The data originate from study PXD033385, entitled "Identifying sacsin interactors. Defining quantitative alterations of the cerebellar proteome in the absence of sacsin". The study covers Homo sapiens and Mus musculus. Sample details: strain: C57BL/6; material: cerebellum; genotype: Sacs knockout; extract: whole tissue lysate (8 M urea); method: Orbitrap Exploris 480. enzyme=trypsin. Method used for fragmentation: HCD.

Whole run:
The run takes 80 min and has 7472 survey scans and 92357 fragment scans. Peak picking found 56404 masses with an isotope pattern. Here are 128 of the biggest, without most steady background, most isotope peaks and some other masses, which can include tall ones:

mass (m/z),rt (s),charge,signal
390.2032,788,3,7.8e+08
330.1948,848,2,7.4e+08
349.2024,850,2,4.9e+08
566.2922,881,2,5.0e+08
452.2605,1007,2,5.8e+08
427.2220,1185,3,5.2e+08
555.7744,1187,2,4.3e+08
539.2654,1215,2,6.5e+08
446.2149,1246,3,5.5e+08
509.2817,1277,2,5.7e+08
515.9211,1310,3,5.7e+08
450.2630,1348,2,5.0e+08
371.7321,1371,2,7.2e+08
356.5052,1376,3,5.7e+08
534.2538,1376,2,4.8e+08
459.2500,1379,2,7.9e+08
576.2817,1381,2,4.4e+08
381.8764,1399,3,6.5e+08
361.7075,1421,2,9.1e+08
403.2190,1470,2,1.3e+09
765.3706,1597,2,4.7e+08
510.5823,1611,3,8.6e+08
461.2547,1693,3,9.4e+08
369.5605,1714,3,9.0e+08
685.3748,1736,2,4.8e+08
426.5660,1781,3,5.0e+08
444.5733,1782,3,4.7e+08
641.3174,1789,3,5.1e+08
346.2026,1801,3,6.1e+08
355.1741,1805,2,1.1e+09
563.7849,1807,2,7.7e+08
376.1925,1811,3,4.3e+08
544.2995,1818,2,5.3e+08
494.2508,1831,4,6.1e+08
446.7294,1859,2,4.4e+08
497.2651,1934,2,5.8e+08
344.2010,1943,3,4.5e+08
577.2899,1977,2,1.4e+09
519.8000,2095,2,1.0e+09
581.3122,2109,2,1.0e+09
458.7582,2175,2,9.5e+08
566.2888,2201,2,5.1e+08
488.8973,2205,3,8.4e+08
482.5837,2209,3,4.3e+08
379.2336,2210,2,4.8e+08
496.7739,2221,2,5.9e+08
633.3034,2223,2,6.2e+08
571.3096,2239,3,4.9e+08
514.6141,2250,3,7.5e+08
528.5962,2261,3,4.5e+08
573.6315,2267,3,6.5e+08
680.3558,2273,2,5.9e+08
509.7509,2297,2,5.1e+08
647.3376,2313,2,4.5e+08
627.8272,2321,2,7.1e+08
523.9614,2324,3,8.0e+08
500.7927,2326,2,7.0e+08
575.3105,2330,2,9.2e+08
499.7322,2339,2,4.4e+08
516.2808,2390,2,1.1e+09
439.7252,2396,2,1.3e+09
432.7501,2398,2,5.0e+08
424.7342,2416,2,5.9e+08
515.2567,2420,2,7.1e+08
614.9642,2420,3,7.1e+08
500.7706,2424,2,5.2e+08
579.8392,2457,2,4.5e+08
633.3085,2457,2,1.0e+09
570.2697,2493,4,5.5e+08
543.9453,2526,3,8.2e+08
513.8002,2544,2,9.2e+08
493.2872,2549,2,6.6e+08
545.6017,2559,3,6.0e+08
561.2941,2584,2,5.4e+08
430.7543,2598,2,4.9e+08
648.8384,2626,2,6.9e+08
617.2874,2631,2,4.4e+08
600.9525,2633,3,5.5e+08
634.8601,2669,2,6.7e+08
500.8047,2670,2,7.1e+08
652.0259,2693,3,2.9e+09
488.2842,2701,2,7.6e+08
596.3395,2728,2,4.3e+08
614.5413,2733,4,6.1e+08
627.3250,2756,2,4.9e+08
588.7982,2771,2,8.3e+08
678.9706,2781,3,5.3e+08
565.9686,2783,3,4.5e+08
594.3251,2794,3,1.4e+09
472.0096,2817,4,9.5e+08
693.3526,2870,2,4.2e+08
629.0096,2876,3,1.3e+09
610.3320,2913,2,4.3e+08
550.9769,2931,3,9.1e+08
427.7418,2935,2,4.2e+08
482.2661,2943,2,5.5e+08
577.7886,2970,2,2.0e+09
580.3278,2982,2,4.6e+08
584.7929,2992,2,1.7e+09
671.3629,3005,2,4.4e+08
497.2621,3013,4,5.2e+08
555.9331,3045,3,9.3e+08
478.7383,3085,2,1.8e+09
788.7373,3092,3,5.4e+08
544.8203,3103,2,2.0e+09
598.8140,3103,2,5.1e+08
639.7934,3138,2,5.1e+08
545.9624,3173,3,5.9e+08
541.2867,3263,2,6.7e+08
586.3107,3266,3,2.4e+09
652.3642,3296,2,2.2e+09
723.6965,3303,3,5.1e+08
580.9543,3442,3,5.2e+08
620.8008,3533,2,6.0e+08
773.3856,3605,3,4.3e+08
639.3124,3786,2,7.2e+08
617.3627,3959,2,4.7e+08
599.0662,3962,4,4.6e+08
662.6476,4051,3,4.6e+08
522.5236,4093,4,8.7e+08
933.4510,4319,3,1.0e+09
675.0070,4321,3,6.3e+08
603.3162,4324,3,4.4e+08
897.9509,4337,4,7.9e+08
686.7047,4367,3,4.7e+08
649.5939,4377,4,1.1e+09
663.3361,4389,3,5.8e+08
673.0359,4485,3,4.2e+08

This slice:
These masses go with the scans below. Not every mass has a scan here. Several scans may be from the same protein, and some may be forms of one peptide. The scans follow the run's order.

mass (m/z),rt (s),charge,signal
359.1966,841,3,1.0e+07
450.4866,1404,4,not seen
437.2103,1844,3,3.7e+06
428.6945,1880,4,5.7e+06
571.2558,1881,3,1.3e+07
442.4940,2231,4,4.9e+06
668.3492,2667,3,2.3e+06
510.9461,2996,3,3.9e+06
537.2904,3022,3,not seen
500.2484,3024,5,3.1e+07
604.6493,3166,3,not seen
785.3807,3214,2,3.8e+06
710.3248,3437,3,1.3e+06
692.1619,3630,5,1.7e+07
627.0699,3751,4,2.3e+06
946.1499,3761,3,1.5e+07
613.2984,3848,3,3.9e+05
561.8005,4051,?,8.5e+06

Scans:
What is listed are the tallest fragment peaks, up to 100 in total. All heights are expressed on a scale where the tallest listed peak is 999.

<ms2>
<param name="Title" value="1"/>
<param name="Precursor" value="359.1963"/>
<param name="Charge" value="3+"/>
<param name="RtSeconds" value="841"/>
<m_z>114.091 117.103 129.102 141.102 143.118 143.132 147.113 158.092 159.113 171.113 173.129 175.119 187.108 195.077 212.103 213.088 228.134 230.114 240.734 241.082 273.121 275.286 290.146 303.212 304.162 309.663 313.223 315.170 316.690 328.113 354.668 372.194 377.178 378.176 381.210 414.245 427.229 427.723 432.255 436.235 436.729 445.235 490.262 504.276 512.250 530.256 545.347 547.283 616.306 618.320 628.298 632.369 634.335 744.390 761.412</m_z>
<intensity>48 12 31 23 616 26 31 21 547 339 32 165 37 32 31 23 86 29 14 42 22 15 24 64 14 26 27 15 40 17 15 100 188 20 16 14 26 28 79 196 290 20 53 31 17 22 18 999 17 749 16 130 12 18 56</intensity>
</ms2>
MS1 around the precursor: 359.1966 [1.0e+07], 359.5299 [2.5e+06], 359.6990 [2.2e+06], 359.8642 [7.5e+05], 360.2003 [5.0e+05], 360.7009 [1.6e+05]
Best candidate: SVQESLERK (confident)
Fragment ions: 159.11 [a2], 436.73 [y7-NH3 2+], 436.24 [y7-H2O 2+], 632.37 [y5], 432.26 [y3], 303.21 [y2], 761.41 [y6], 316.69 [y5 2+], 187.11 [b2], 129.10 [y1-H2O], 147.11 [y1], 445.24 [y7 2+], 545.35 [y4], 744.39 [y6-NH3], 381.21 [y6 2+], 315.17 [b3], 414.25 [y3-H2O]

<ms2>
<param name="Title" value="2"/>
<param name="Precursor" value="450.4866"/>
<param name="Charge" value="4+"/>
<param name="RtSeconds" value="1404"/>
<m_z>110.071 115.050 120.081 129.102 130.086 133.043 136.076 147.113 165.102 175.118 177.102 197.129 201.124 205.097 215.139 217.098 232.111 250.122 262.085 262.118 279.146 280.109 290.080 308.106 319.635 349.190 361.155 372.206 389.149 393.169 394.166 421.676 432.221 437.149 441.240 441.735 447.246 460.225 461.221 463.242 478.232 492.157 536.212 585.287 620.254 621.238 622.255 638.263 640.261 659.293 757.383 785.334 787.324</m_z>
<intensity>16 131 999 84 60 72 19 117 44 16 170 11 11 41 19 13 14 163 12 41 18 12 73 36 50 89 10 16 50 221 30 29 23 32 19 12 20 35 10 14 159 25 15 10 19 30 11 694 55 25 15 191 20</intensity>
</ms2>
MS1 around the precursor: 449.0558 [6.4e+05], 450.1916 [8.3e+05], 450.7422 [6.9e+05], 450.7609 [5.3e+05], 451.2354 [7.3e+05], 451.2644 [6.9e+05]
Best candidate: ERKDEIAT[Dehydrated]VETINNGK (unlikely); else ERKD[Dehydrated]EIATVETINNGK (unlikely); else E[Dehydrated]RKDEIATVETINNGK (unlikely); else ERKDE[Dehydrated]IATVETINNGK (unlikely)
The site of the modification is ambiguous.
Fragment ions, taking the likeliest candidate: 147.11 [y1], 129.10 [y1-H2O], 130.09 [y1-NH3], 432.22 [y4], 757.38 [y14 2+], 463.24 [b8 2+]

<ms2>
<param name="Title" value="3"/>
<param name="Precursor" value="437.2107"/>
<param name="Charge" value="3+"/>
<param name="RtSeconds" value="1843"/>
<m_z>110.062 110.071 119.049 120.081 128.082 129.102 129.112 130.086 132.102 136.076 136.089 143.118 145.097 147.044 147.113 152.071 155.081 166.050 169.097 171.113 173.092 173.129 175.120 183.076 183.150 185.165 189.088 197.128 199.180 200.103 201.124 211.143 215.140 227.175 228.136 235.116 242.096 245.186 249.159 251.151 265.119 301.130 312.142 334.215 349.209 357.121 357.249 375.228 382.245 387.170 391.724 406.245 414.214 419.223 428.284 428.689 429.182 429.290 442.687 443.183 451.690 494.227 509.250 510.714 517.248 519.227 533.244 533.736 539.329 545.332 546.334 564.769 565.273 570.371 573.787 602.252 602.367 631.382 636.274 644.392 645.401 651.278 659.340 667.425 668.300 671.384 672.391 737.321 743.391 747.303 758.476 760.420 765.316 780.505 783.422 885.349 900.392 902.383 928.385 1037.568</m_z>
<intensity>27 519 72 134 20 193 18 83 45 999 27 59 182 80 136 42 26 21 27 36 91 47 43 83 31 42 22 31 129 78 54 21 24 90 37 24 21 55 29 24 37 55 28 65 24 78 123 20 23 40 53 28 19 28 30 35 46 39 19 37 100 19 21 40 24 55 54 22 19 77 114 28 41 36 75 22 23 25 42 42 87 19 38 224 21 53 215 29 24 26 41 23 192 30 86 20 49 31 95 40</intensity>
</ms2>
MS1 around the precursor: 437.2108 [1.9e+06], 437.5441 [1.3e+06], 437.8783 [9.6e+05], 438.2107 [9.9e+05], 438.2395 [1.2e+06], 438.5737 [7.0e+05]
Best candidate: YERDSNYHLL (likely)
Fragment ions: 136.08 [immonium Y], 110.07 [immonium H], 765.32 [b6], 928.39 [b7], 227.18 [y2-H2O], 573.79 [y9 2+], 245.19 [y2], 132.10 [y1], 565.27 [y9-NH3 2+], 659.34 [y5], 265.12 [a2], 737.32 [a6], 564.77 [y9-H2O 2+], 747.30 [b6-H2O], 382.25 [y3], 509.25 [y8 2+], 414.21 [internal-YHL], 651.28 [b5], 129.11 [immonium R]

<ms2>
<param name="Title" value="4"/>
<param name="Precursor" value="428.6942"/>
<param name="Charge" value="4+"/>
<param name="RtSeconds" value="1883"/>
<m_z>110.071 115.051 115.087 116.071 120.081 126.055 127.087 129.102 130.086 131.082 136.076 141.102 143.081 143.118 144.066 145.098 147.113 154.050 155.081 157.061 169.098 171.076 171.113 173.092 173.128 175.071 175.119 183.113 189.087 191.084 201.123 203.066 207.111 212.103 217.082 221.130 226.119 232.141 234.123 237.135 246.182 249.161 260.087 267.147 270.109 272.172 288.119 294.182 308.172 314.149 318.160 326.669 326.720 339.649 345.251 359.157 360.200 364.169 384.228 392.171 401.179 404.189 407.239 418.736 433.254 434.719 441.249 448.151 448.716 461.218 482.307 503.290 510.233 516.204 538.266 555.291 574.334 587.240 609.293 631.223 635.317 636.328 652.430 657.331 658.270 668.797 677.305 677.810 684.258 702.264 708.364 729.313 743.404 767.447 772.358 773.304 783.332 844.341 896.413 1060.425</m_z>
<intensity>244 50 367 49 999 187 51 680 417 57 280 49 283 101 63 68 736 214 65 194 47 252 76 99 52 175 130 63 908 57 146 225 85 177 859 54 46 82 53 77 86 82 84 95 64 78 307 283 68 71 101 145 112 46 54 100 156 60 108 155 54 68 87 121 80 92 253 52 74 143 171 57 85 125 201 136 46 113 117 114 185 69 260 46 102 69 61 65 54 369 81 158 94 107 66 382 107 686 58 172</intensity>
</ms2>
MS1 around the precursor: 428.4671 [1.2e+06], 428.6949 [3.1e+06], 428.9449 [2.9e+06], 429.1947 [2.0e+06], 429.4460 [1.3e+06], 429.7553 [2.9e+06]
Best candidate: SEAAADREDDPNFFK (confident)
Fragment ions: 120.08 [immonium F], 189.09 [a2], 217.08 [b2], 147.11 [y1], 129.10 [y1-H2O], 130.09 [y1-NH3], 288.12 [b3], 294.18 [y2], 441.25 [y3], 538.27 [y4-NH3], 635.32 [y5-NH3], 1060.43 [b10], 555.29 [y4], 516.20 [internal-DRED], 783.33 [b14 2+], 318.16 [y5-NH3 2+], 359.16 [b4], 668.80 [y11-NH3 2+], 677.81 [y11 2+ isotope], 270.11 [b3-H2O], 677.31 [y11 2+], 401.18 [internal-DRE], 221.13 [y3 2+]

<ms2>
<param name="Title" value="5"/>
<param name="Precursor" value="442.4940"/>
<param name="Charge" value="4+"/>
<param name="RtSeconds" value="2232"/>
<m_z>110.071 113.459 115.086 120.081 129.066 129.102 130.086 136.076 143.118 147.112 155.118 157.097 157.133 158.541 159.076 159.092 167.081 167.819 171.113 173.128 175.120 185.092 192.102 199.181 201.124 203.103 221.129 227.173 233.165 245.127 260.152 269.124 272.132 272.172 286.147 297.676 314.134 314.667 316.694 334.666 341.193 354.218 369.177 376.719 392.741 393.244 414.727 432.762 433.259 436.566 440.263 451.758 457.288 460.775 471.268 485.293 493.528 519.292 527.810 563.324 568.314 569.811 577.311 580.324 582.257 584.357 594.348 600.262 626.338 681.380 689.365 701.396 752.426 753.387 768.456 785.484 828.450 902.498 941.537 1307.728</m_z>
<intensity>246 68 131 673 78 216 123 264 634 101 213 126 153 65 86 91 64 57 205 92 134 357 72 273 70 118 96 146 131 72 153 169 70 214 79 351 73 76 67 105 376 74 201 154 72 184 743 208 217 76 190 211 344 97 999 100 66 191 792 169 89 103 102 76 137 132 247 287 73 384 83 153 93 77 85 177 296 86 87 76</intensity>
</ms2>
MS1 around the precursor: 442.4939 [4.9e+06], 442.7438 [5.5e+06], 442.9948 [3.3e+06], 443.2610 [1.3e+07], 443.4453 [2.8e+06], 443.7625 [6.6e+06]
Best candidate: TTEPNGLILFSHGKPR (confident)
Fragment ions: 471.27 [y8 2+], 527.81 [y9 2+], 414.73 [y7 2+], 120.08 [immonium F], 143.12 [internal-GL-CO], 681.38 [y6], 341.19 [y6 2+], 185.09 [b2-H2O], 297.68 [y5 2+], 457.29 [y4], 828.45 [y7], 600.26 [b6], 199.18 [internal-LI-CO], 594.35 [y5], 110.07 [immonium H], 272.17 [y2], 171.11 [internal-GL], 519.29 [y9-NH3 2+], 440.26 [y4-NH3], 269.12 [internal-PNG], 227.17 [internal-LI], 582.26 [b6-H2O], 175.12 [y1], 584.36 [y10 2+], 203.10 [b2], 941.54 [y8], 314.13 [b3-H2O]

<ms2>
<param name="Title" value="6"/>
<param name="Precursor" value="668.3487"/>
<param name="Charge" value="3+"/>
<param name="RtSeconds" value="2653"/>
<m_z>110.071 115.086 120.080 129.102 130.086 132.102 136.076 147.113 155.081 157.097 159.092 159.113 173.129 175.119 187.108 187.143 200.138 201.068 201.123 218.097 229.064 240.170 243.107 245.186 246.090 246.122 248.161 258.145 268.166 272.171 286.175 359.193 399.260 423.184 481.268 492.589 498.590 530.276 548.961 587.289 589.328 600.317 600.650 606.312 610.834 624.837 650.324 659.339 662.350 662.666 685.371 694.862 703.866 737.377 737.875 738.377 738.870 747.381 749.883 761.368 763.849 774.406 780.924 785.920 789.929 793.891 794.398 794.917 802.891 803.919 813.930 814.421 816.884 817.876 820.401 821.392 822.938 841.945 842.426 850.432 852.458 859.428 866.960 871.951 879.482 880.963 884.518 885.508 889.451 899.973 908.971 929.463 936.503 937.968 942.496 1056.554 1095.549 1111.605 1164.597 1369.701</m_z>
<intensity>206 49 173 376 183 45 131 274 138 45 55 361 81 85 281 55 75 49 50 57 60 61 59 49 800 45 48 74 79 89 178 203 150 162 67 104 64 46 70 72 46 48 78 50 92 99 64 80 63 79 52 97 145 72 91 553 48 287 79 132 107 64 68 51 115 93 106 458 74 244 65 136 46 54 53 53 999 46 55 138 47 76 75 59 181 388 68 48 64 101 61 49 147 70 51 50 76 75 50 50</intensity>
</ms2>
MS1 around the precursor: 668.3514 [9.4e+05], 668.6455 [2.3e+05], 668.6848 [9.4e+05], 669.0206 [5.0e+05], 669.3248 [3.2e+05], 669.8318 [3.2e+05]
Best candidate: MNIPFRIGNAKGDEALEK (probable)
Fragment ions: 822.94 [y15 2+], 246.09 [b2], 129.10 [y1-H2O], 147.11 [y1], 130.09 [y1-NH3], 879.48 [y16 2+], 120.08 [immonium F], 936.50 [y17 2+], 814.42 [y15-NH3 2+], 761.37 [y7], 258.15 [y2-H2O], 548.96 [y15 3+], 813.93 [y15-H2O 2+], 774.41 [y14 2+], 662.35 [prec-H2O 3+], 229.06 [b2-NH3], 243.11 [internal-GNA], 218.10 [a2], 942.50 [y9-H2O]

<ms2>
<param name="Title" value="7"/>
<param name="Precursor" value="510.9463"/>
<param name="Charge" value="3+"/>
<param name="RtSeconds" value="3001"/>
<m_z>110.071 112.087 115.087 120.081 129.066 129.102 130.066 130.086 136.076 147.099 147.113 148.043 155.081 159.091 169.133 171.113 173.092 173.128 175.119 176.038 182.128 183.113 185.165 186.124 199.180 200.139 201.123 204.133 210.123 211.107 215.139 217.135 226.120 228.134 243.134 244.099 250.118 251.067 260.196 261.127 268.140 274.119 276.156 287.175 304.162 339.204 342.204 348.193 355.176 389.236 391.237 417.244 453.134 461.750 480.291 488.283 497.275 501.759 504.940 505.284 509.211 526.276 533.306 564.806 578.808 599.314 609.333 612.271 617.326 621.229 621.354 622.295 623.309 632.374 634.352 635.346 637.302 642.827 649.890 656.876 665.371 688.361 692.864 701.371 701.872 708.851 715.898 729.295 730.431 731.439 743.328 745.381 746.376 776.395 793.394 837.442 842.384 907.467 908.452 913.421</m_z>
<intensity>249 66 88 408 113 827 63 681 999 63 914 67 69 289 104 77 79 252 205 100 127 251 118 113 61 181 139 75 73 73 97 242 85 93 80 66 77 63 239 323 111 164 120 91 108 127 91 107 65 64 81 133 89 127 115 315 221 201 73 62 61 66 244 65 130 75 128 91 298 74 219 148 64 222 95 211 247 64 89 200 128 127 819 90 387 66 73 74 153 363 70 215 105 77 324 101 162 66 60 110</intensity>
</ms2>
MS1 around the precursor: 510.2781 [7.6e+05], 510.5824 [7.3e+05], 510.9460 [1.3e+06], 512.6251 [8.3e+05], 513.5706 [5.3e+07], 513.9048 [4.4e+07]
Best candidate: [Gln->pyro-Glu]-QRVIELDRYLDK (confident)
Fragment ions: 136.08 [immonium Y], 147.11 [y1], 129.10 [y1-H2O], 692.86 [b11 2+], 130.09 [y1-NH3], 497.28 [b8 2+], 635.35 [b10 2+], 578.81 [b9 2+], 609.33 [b5], 461.75 [y7 2+], 480.29 [b4], 268.14 [b2], 837.44 [b7], 342.20 [internal-VIE], 504.94 [prec-H2O 3+], 526.28 [y8 2+], 112.09 [immonium R-NH3]

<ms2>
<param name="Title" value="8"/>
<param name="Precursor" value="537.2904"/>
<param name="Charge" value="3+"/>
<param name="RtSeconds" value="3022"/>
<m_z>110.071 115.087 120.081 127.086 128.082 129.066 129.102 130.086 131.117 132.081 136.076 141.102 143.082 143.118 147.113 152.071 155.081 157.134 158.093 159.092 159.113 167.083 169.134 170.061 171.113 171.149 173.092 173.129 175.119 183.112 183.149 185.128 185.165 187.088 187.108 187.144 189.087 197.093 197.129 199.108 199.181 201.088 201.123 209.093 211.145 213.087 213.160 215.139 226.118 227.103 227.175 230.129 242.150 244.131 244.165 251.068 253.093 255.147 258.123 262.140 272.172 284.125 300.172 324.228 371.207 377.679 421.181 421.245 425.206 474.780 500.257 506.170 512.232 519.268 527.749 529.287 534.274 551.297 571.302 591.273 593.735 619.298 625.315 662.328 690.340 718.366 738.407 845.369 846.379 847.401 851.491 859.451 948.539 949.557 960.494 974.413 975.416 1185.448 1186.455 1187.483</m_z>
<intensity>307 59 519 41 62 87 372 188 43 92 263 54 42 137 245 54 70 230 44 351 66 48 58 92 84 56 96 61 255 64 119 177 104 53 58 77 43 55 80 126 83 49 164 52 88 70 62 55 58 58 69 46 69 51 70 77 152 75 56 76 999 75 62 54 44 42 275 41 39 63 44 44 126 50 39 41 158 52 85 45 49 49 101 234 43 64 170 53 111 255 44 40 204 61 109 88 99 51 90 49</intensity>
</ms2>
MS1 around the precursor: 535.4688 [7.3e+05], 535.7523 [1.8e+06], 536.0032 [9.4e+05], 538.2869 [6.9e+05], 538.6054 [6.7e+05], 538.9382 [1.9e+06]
Best candidate: HDPALQPLLISYDK (confident)
Fragment ions: 129.10 [y1-H2O], 110.07 [immonium H], 421.18 [b4], 136.08 [immonium Y], 147.11 [y1], 662.33 [b6], 948.54 [y8], 130.09 [y1-NH3], 738.41 [y6], 534.27 [b5], 253.09 [b2], 512.23 [y4], 625.32 [y5], 262.14 [y2], 284.13 [internal-DPA], 474.78 [y8 2+], 324.23 [internal-PLL], 244.13 [y2-H2O], 851.49 [y7], 425.21 [y3]

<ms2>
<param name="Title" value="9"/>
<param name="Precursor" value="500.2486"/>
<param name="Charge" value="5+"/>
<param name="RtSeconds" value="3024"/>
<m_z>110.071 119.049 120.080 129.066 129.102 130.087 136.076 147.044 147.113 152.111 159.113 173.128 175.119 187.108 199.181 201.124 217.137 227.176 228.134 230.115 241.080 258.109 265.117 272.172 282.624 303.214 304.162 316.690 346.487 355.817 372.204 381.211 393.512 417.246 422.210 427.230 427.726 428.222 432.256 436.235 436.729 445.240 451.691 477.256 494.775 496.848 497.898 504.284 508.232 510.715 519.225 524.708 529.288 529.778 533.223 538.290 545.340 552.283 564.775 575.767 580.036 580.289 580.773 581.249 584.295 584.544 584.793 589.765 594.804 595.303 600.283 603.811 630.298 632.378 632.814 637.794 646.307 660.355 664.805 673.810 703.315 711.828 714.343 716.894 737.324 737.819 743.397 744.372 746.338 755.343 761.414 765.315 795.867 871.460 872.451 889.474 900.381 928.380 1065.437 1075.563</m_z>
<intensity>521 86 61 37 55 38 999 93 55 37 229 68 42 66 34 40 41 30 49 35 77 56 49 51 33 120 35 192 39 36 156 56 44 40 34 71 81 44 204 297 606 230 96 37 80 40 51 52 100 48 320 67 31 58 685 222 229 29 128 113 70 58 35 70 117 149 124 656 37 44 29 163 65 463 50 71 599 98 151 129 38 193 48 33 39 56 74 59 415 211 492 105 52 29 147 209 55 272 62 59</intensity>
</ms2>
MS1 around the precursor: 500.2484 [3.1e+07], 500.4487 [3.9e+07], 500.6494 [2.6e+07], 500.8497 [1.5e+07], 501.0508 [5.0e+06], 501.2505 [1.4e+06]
Compared with scan 1, this peptide measures about 1421.64 Da heavier. Shared peaks include scan 1's y2, y3, y4, y5, y5 2+, y6, y6 2+ and y7 2+.
Best candidate: YERDSNYHLLMSVQESLERK (confident)
Fragment ions: 136.08 [immonium Y], 533.22 [b8 2+], 589.77 [b9 2+], 436.73 [y7-NH3 2+], 646.31 [b10 2+], 110.07 [immonium H], 761.41 [y6], 632.38 [y5], 746.34 [b12-H2O 2+], 436.24 [y7-H2O 2+], 928.38 [b7], 445.24 [y7 2+], 159.11 [internal-SV-CO], 545.34 [y4], 538.29 [y9 2+], 755.34 [b12 2+], 889.47 [y7], 432.26 [y3], 711.83 [b11 2+], 316.69 [y5 2+], 603.81 [y10 2+], 372.20 [y6-H2O 2+], 872.45 [y7-NH3], 303.21 [y2], 765.32 [b6], 660.36 [y11 2+], 494.78 [y8 2+], 637.79 [b10-NH3 2+], 581.25 [b9-NH3 2+], 173.13 [internal-SL-CO], 524.71 [b8-NH3 2+], 187.11 [internal-SV], 1065.44 [b8], 529.78 [y9-NH3 2+], 258.11 [internal-QE], 381.21 [y6 2+], 129.10 [y1-H2O], 147.11 [y1], 900.38 [a7], 795.87 [b13-H2O 2+], 265.12 [a2], 228.13 [internal-VQ], 393.51 [b9 3+], 595.30 [y10-NH3 2+], 201.12 [internal-SL], 496.85 [prec-NH3 5+], 737.32 [a6], 130.09 [y1-NH3], 703.32 [b11-NH3 2+], 594.80 [y10-H2O 2+], 152.11 [y2 2+], 355.82 [b8 3+], 230.12 [internal-QE-CO], 199.18 [internal-LL-CO], 716.89 [y12 2+], 282.62 [b4 2+], 529.29 [y9-H2O 2+], 227.18 [internal-LL], 871.46 [y7-H2O]

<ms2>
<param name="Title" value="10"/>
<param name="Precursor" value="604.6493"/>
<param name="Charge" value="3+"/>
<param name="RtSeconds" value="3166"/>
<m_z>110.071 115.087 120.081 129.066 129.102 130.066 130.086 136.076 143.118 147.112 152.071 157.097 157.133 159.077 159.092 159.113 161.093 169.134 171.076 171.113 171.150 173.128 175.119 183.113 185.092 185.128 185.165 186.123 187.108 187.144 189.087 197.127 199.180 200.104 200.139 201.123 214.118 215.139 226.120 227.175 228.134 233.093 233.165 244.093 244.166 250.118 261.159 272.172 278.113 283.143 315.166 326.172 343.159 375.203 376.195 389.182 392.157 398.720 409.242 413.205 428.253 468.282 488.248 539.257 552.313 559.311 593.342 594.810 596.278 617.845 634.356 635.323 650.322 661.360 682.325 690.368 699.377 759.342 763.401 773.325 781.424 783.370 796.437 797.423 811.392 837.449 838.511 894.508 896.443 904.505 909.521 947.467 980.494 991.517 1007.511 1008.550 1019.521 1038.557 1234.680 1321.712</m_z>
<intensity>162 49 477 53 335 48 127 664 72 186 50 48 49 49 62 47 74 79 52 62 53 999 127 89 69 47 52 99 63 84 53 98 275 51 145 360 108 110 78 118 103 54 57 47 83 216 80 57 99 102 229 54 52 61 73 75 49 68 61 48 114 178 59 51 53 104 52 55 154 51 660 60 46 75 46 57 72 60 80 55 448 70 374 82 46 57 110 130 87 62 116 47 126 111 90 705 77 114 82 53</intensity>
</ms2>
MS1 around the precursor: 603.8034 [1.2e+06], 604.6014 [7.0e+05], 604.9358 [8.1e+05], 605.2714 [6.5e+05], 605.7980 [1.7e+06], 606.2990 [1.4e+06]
Best candidate: NYNVSPVELPFGGYKK (confident)
Fragment ions: 136.08 [immonium Y], 120.08 [immonium F], 796.44 [y7], 129.10 [y1-H2O], 250.12 [a2], 147.11 [y1], 130.09 [y1-NH3], 909.52 [y8], 1038.56 [y9], 278.11 [b2], 1234.68 [y11], 661.36 [y12 2+], 699.38 [y6], 398.72 [y7 2+], 326.17 [internal-PVE], 1321.71 [y12], 552.31 [y5], 617.85 [y11 2+], 392.16 [b3], 413.21 [internal-SPVE]

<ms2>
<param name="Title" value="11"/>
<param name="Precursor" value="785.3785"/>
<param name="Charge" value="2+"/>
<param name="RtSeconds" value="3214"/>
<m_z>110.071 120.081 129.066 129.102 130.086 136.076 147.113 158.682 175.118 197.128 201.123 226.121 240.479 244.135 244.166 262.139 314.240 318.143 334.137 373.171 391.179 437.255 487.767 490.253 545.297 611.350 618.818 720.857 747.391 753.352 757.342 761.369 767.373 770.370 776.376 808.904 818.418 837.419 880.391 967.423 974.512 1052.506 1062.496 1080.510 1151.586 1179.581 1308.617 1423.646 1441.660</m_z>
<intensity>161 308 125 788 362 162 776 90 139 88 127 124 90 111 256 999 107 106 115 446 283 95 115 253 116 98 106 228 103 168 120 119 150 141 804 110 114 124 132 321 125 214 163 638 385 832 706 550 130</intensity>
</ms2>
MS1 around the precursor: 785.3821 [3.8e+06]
Best candidate: EGFFDRGASIVEDK (confident)
Fragment ions: 262.14 [y2], 1179.58 [b11], 776.38 [prec-H2O 2+], 129.10 [y1-H2O], 147.11 [y1], 1308.62 [b12], 1080.51 [b10], 1423.65 [b13], 373.17 [y3-H2O], 1151.59 [a11], 130.09 [y1-NH3], 967.42 [b9], 120.08 [immonium F], 391.18 [y3], 490.25 [y4], 720.86 [y13 2+], 1052.51 [a10], 1062.50 [b10-H2O], 880.39 [b8], 201.12 [internal-SI], 974.51 [y9], 129.07 [internal-GA], 487.77 [y9 2+], 334.14 [b3], 818.42 [y8], 618.82 [y11 2+]

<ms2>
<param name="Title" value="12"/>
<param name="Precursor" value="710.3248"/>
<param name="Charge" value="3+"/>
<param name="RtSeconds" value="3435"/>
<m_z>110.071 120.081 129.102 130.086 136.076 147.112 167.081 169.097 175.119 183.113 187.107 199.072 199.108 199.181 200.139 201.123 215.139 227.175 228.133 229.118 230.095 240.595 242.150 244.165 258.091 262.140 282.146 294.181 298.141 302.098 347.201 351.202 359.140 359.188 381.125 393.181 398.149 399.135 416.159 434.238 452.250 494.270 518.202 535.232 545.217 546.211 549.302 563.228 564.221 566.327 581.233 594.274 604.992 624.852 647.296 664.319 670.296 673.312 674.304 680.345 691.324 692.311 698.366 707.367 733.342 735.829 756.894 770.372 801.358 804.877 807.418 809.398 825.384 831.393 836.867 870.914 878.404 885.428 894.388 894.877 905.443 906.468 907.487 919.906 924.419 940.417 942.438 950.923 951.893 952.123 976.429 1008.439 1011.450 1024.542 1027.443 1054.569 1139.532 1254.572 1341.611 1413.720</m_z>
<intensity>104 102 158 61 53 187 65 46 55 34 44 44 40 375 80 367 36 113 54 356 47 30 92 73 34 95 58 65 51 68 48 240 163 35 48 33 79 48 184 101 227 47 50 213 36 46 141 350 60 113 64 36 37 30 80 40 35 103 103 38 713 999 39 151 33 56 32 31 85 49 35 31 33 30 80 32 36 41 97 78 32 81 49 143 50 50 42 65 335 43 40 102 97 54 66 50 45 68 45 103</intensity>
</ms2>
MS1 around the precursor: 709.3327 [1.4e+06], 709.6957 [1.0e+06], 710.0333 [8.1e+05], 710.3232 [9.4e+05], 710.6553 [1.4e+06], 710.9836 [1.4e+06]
Best candidate: LLDDAM[Oxidation]EADKSDEWFATR (probable)
Fragment ions: 199.18 [a2], 951.89 [y16 2+], 227.18 [b2], 1008.44 [y17 2+], 120.08 [immonium F], 894.39 [y15 2+], 1011.45 [y8], 801.36 [y13 2+], 836.87 [y14 2+], 1254.57 [y10], 175.12 [y1], 924.42 [y7], 347.20 [y3], 494.27 [y4], 1139.53 [y9], 976.43 [y17-CH4SO 2+], 680.35 [y5], 594.27 [b11-H2O 2+], 809.40 [y6]

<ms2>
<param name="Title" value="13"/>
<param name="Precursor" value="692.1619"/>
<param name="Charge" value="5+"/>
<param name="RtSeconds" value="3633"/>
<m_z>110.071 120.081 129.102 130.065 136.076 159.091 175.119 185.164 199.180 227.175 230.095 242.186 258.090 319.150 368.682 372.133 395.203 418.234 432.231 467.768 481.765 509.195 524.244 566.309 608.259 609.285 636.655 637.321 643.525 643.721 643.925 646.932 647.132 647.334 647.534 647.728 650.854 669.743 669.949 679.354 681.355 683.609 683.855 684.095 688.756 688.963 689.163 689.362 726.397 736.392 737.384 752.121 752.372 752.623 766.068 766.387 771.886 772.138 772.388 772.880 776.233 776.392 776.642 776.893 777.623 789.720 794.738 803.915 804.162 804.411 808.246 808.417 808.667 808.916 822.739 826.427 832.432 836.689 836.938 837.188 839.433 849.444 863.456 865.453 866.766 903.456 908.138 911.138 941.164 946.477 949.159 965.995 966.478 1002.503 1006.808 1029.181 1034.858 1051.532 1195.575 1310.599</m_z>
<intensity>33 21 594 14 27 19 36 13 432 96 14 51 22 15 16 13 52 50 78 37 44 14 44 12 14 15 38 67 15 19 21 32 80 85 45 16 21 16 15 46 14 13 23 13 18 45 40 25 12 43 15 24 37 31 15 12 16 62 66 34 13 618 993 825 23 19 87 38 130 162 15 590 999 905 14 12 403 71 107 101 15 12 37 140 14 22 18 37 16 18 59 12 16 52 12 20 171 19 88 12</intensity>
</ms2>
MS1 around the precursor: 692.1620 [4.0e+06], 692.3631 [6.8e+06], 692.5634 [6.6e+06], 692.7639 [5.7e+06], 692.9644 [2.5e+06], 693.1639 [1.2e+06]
Best candidate: IIKPC[Carbamidomethyl]NHVLSLSFPIRRDDGSWEVIEGYR (confident)
Fragment ions: 199.18 [a2], 832.43 [y21 3+], 1034.86 [y26 3+], 865.45 [y7], 227.18 [b2], 1195.58 [y10], 794.74 [y20 3+], 647.33 [y27 5+ 2nd isotope], 647.13 [y27 5+ isotope], 432.23 [b7 2+], 637.32 [y5], 949.16 [y24 3+], 395.20 [y3], 1002.50 [y25 3+], 647.53 [y27 5+ 3rd isotope], 524.24 [y4], 481.77 [b8 2+], 736.39 [y6], 911.14 [y23 3+], 863.46 [b7], 175.12 [y1], 110.07 [immonium H], 646.93 [y27 5+], 136.08 [immonium Y], 120.08 [immonium F], 1051.53 [y8], 159.09 [immonium W], 688.76 [prec-NH3 5+], 509.20 [internal-PC[Carbamidomethyl]NH], 608.26 [internal-PC[Carbamidomethyl]NHV], 372.13 [internal-PC[Carbamidomethyl]N], 1310.60 [y11], 726.40 [b6]

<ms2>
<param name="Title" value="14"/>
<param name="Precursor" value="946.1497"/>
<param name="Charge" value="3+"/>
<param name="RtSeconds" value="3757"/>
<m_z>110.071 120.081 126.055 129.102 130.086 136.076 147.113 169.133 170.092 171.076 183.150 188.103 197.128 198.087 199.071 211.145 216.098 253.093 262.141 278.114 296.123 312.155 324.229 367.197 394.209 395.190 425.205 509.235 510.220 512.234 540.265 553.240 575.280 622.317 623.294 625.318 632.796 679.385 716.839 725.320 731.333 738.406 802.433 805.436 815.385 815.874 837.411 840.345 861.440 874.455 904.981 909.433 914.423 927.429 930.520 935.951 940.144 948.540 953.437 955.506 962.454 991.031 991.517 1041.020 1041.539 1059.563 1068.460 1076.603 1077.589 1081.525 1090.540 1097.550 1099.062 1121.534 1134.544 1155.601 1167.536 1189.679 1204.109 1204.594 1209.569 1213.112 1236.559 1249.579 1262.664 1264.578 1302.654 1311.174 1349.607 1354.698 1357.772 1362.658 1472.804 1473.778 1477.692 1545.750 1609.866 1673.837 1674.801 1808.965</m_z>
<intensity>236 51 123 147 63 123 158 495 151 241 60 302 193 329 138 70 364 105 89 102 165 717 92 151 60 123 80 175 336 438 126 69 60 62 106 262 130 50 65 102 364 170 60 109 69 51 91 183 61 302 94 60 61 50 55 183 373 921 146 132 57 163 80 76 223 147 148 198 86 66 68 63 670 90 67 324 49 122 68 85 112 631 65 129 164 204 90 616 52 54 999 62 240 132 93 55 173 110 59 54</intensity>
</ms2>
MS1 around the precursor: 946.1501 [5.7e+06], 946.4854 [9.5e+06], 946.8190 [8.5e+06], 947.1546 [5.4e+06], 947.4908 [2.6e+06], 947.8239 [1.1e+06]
Relative to scan 8, this peptide measures about 1226.58 Da heavier. Shared peaks include scan 8's y1, y2, y3, y4, y5, y6 and y8.
Best candidate: QSPVDIDTATAQHDPALQPLLISYDK (confident)
Fragment ions: 1357.77 [y12], 948.54 [y8], 312.16 [internal-PVD], 1099.06 [y20 2+], 1213.11 [y22 2+], 1311.17 [y24 2+], 169.13 [internal-PV-CO], 512.23 [y4], 940.14 [prec-H2O 3+], 216.10 [b2], 731.33 [b14-H2O 2+], 510.22 [b5-NH3], 198.09 [b2-H2O], 1155.60 [y21 2+], 188.10 [a2], 874.46 [y24 3+], 625.32 [y5], 1472.80 [y13], 110.07 [immonium H], 1041.54 [y19 2+], 1076.60 [y9], 197.13 [internal-PV], 935.95 [b18-H2O 2+], 509.24 [b5-H2O], 1609.87 [y14], 738.41 [y6], 296.12 [b3-NH3], 1262.66 [y23 2+], 991.03 [y18 2+], 147.11 [y1], 129.10 [y1-H2O], 1059.56 [y9-NH3], 199.07 [b2-NH3], 955.51 [y17 2+], 540.27 [internal-PVDID], 136.08 [immonium Y], 395.19 [b4-NH3], 1189.68 [y10], 1209.57 [b12-H2O], 805.44 [y14 2+], 623.29 [b6-NH3], 253.09 [internal-HD], 904.98 [y16 2+], 324.23 [internal-PLL], 1302.65 [y24-NH3 2+], 262.14 [y2], 1204.59 [y22-NH3 2+], 425.21 [y3], 1041.02 [b20-H2O 2+], 211.15 [internal-PL], 815.39 [b16-H2O 2+], 1204.11 [y22-H2O 2+], 1090.54 [y20-NH3 2+], 1081.53 [b11-H2O], 130.09 [y1-NH3], 1097.55 [b21-H2O 2+], 622.32 [b6-H2O], 183.15 [internal-PL-CO], 909.43 [b9-H2O], 394.21 [b4-H2O], 930.52 [y8-H2O], 1354.70 [y25 2+], 1808.97 [y16], 815.87 [b16-NH3 2+], 927.43 [b9], 679.39 [y12 2+]

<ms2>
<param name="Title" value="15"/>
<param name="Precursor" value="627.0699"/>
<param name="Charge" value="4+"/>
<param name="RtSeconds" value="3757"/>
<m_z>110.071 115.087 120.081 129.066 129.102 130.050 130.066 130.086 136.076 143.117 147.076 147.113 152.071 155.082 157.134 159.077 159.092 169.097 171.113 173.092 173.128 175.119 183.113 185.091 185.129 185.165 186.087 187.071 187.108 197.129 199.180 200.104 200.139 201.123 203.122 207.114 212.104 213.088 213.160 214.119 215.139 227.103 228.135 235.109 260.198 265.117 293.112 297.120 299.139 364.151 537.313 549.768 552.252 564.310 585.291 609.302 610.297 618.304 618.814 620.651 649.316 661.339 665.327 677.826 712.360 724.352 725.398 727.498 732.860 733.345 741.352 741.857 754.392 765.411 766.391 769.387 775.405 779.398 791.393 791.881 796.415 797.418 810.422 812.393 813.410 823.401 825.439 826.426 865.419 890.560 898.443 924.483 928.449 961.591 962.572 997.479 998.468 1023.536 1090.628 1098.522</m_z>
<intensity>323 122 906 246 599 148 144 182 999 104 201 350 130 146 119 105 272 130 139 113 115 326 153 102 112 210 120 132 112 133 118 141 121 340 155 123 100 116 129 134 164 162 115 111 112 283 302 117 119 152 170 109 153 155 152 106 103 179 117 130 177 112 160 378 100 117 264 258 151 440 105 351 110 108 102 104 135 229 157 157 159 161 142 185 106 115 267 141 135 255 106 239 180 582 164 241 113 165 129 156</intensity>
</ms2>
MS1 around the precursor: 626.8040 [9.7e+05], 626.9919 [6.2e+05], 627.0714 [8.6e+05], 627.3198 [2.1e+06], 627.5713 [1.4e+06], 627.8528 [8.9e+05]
Best candidate: AGAPPGLFNVVQGGAATGQFLCHHR (confident)
Fragment ions: 120.08 [immonium F], 733.35 [y14-NH3 2+], 677.83 [y13 2+], 741.86 [y14 2+], 175.12 [y1], 110.07 [immonium H], 825.44 [b9], 129.07 [b2], 997.48 [y8], 924.48 [b10], 812.39 [y6], 649.32 [y12 2+], 665.33 [y5], 791.39 [y15 2+], 1098.52 [y9], 564.31 [b7], 552.25 [y4], 585.29 [y10 2+], 732.86 [y14-H2O 2+], 200.10 [b3], 186.09 [internal-GGA], 549.77 [y9 2+], 769.39 [y22 3+]

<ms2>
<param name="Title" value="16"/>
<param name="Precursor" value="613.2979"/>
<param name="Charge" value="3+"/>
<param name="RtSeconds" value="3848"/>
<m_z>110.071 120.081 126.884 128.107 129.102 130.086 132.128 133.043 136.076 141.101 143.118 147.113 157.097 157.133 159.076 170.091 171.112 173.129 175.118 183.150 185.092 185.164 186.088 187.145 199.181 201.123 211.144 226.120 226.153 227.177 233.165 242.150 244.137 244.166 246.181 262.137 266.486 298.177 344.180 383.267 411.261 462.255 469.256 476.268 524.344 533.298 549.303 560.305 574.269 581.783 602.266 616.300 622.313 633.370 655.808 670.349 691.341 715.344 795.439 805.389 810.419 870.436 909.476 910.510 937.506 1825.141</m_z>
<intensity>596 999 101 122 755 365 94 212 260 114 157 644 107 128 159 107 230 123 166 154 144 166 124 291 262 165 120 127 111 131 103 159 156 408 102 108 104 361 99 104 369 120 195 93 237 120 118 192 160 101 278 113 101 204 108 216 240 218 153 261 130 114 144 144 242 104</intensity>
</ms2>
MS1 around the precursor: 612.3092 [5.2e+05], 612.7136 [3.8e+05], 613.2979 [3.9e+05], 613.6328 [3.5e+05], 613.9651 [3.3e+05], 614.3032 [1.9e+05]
Best candidate: SPLIIFSDC[Carbamidomethyl]NMENAVK (confident)
Fragment ions: 120.08 [immonium F], 129.10 [y1-H2O], 147.11 [y1], 411.26 [b4], 130.09 [y1-NH3], 298.18 [b3], 805.39 [y7], 691.34 [y6], 524.34 [b5], 133.04 [immonium C(cam)], 560.31 [y5], 185.09 [b2], 157.10 [a2], 383.27 [a4], 246.18 [y2]

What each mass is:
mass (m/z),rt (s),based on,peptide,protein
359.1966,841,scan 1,SVQESLERK,Glud1 (or a close relative)
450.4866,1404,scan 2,ERKDEIAT[Dehydrated]VETINNGK (only a guess),"Aldh9a1, if the peptide is right"
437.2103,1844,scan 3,YERDSNYHLL (uncertain),"Glud1 (or a close relative), if the peptide is right"
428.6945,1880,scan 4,SEAAADREDDPNFFK,Glud1
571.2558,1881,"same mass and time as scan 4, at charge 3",SEAAADREDDPNFFK,Glud1
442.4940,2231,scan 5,TTEPNGLILFSHGKPR,Nrxn1
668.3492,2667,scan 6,MNIPFRIGNAKGDEALEK,Psat1
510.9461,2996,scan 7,[Gln->pyro-Glu]-QRVIELDRYLDK,Enpp5
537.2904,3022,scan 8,HDPALQPLLISYDK,Ca2
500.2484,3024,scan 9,YERDSNYHLLMSVQESLERK,Glud1
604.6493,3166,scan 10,NYNVSPVELPFGGYKK,Aldh9a1
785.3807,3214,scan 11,EGFFDRGASIVEDK,Glud1 (or a close relative)
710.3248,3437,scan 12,LLDDAM[Oxidation]EADKSDEWFATR,Glod4
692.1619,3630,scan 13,IIKPC[Carbamidomethyl]NHVLSLSFPIRRDDGSWEVIEGYR,Glud1 (or a close relative)
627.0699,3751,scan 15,AGAPPGLFNVVQGGAATGQFLCHHR,Aldh9a1
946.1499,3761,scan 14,QSPVDIDTATAQHDPALQPLLISYDK,Ca2
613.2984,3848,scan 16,SPLIIFSDC[Carbamidomethyl]NMENAVK,Aldh9a1
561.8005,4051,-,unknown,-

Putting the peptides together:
- Scans 1, 4, 9, 11 and 13: 5 peptides of Glutamate dehydrogenase 1, mitochondrial (Glud1, P26443). These scans cover residues 54-68, 71-84, 108-136 and 458-477 of its 558 residues. 3 of the peptides could also come from a close relative. Scan 3 may belong here too.
- Scans 8 and 14: 2 peptides of Carbonic anhydrase 2 (Ca2, P00920). These scans cover residues 28-53 of its 260 residues.
- Scans 10, 15 and 16: 3 peptides of 4-trimethylaminobutyraldehyde dehydrogenase (Aldh9a1, Q9JLJ2). These scans cover residues 199-223, 259-274 and 447-462 of its 494 residues. Scan 2 may belong here too.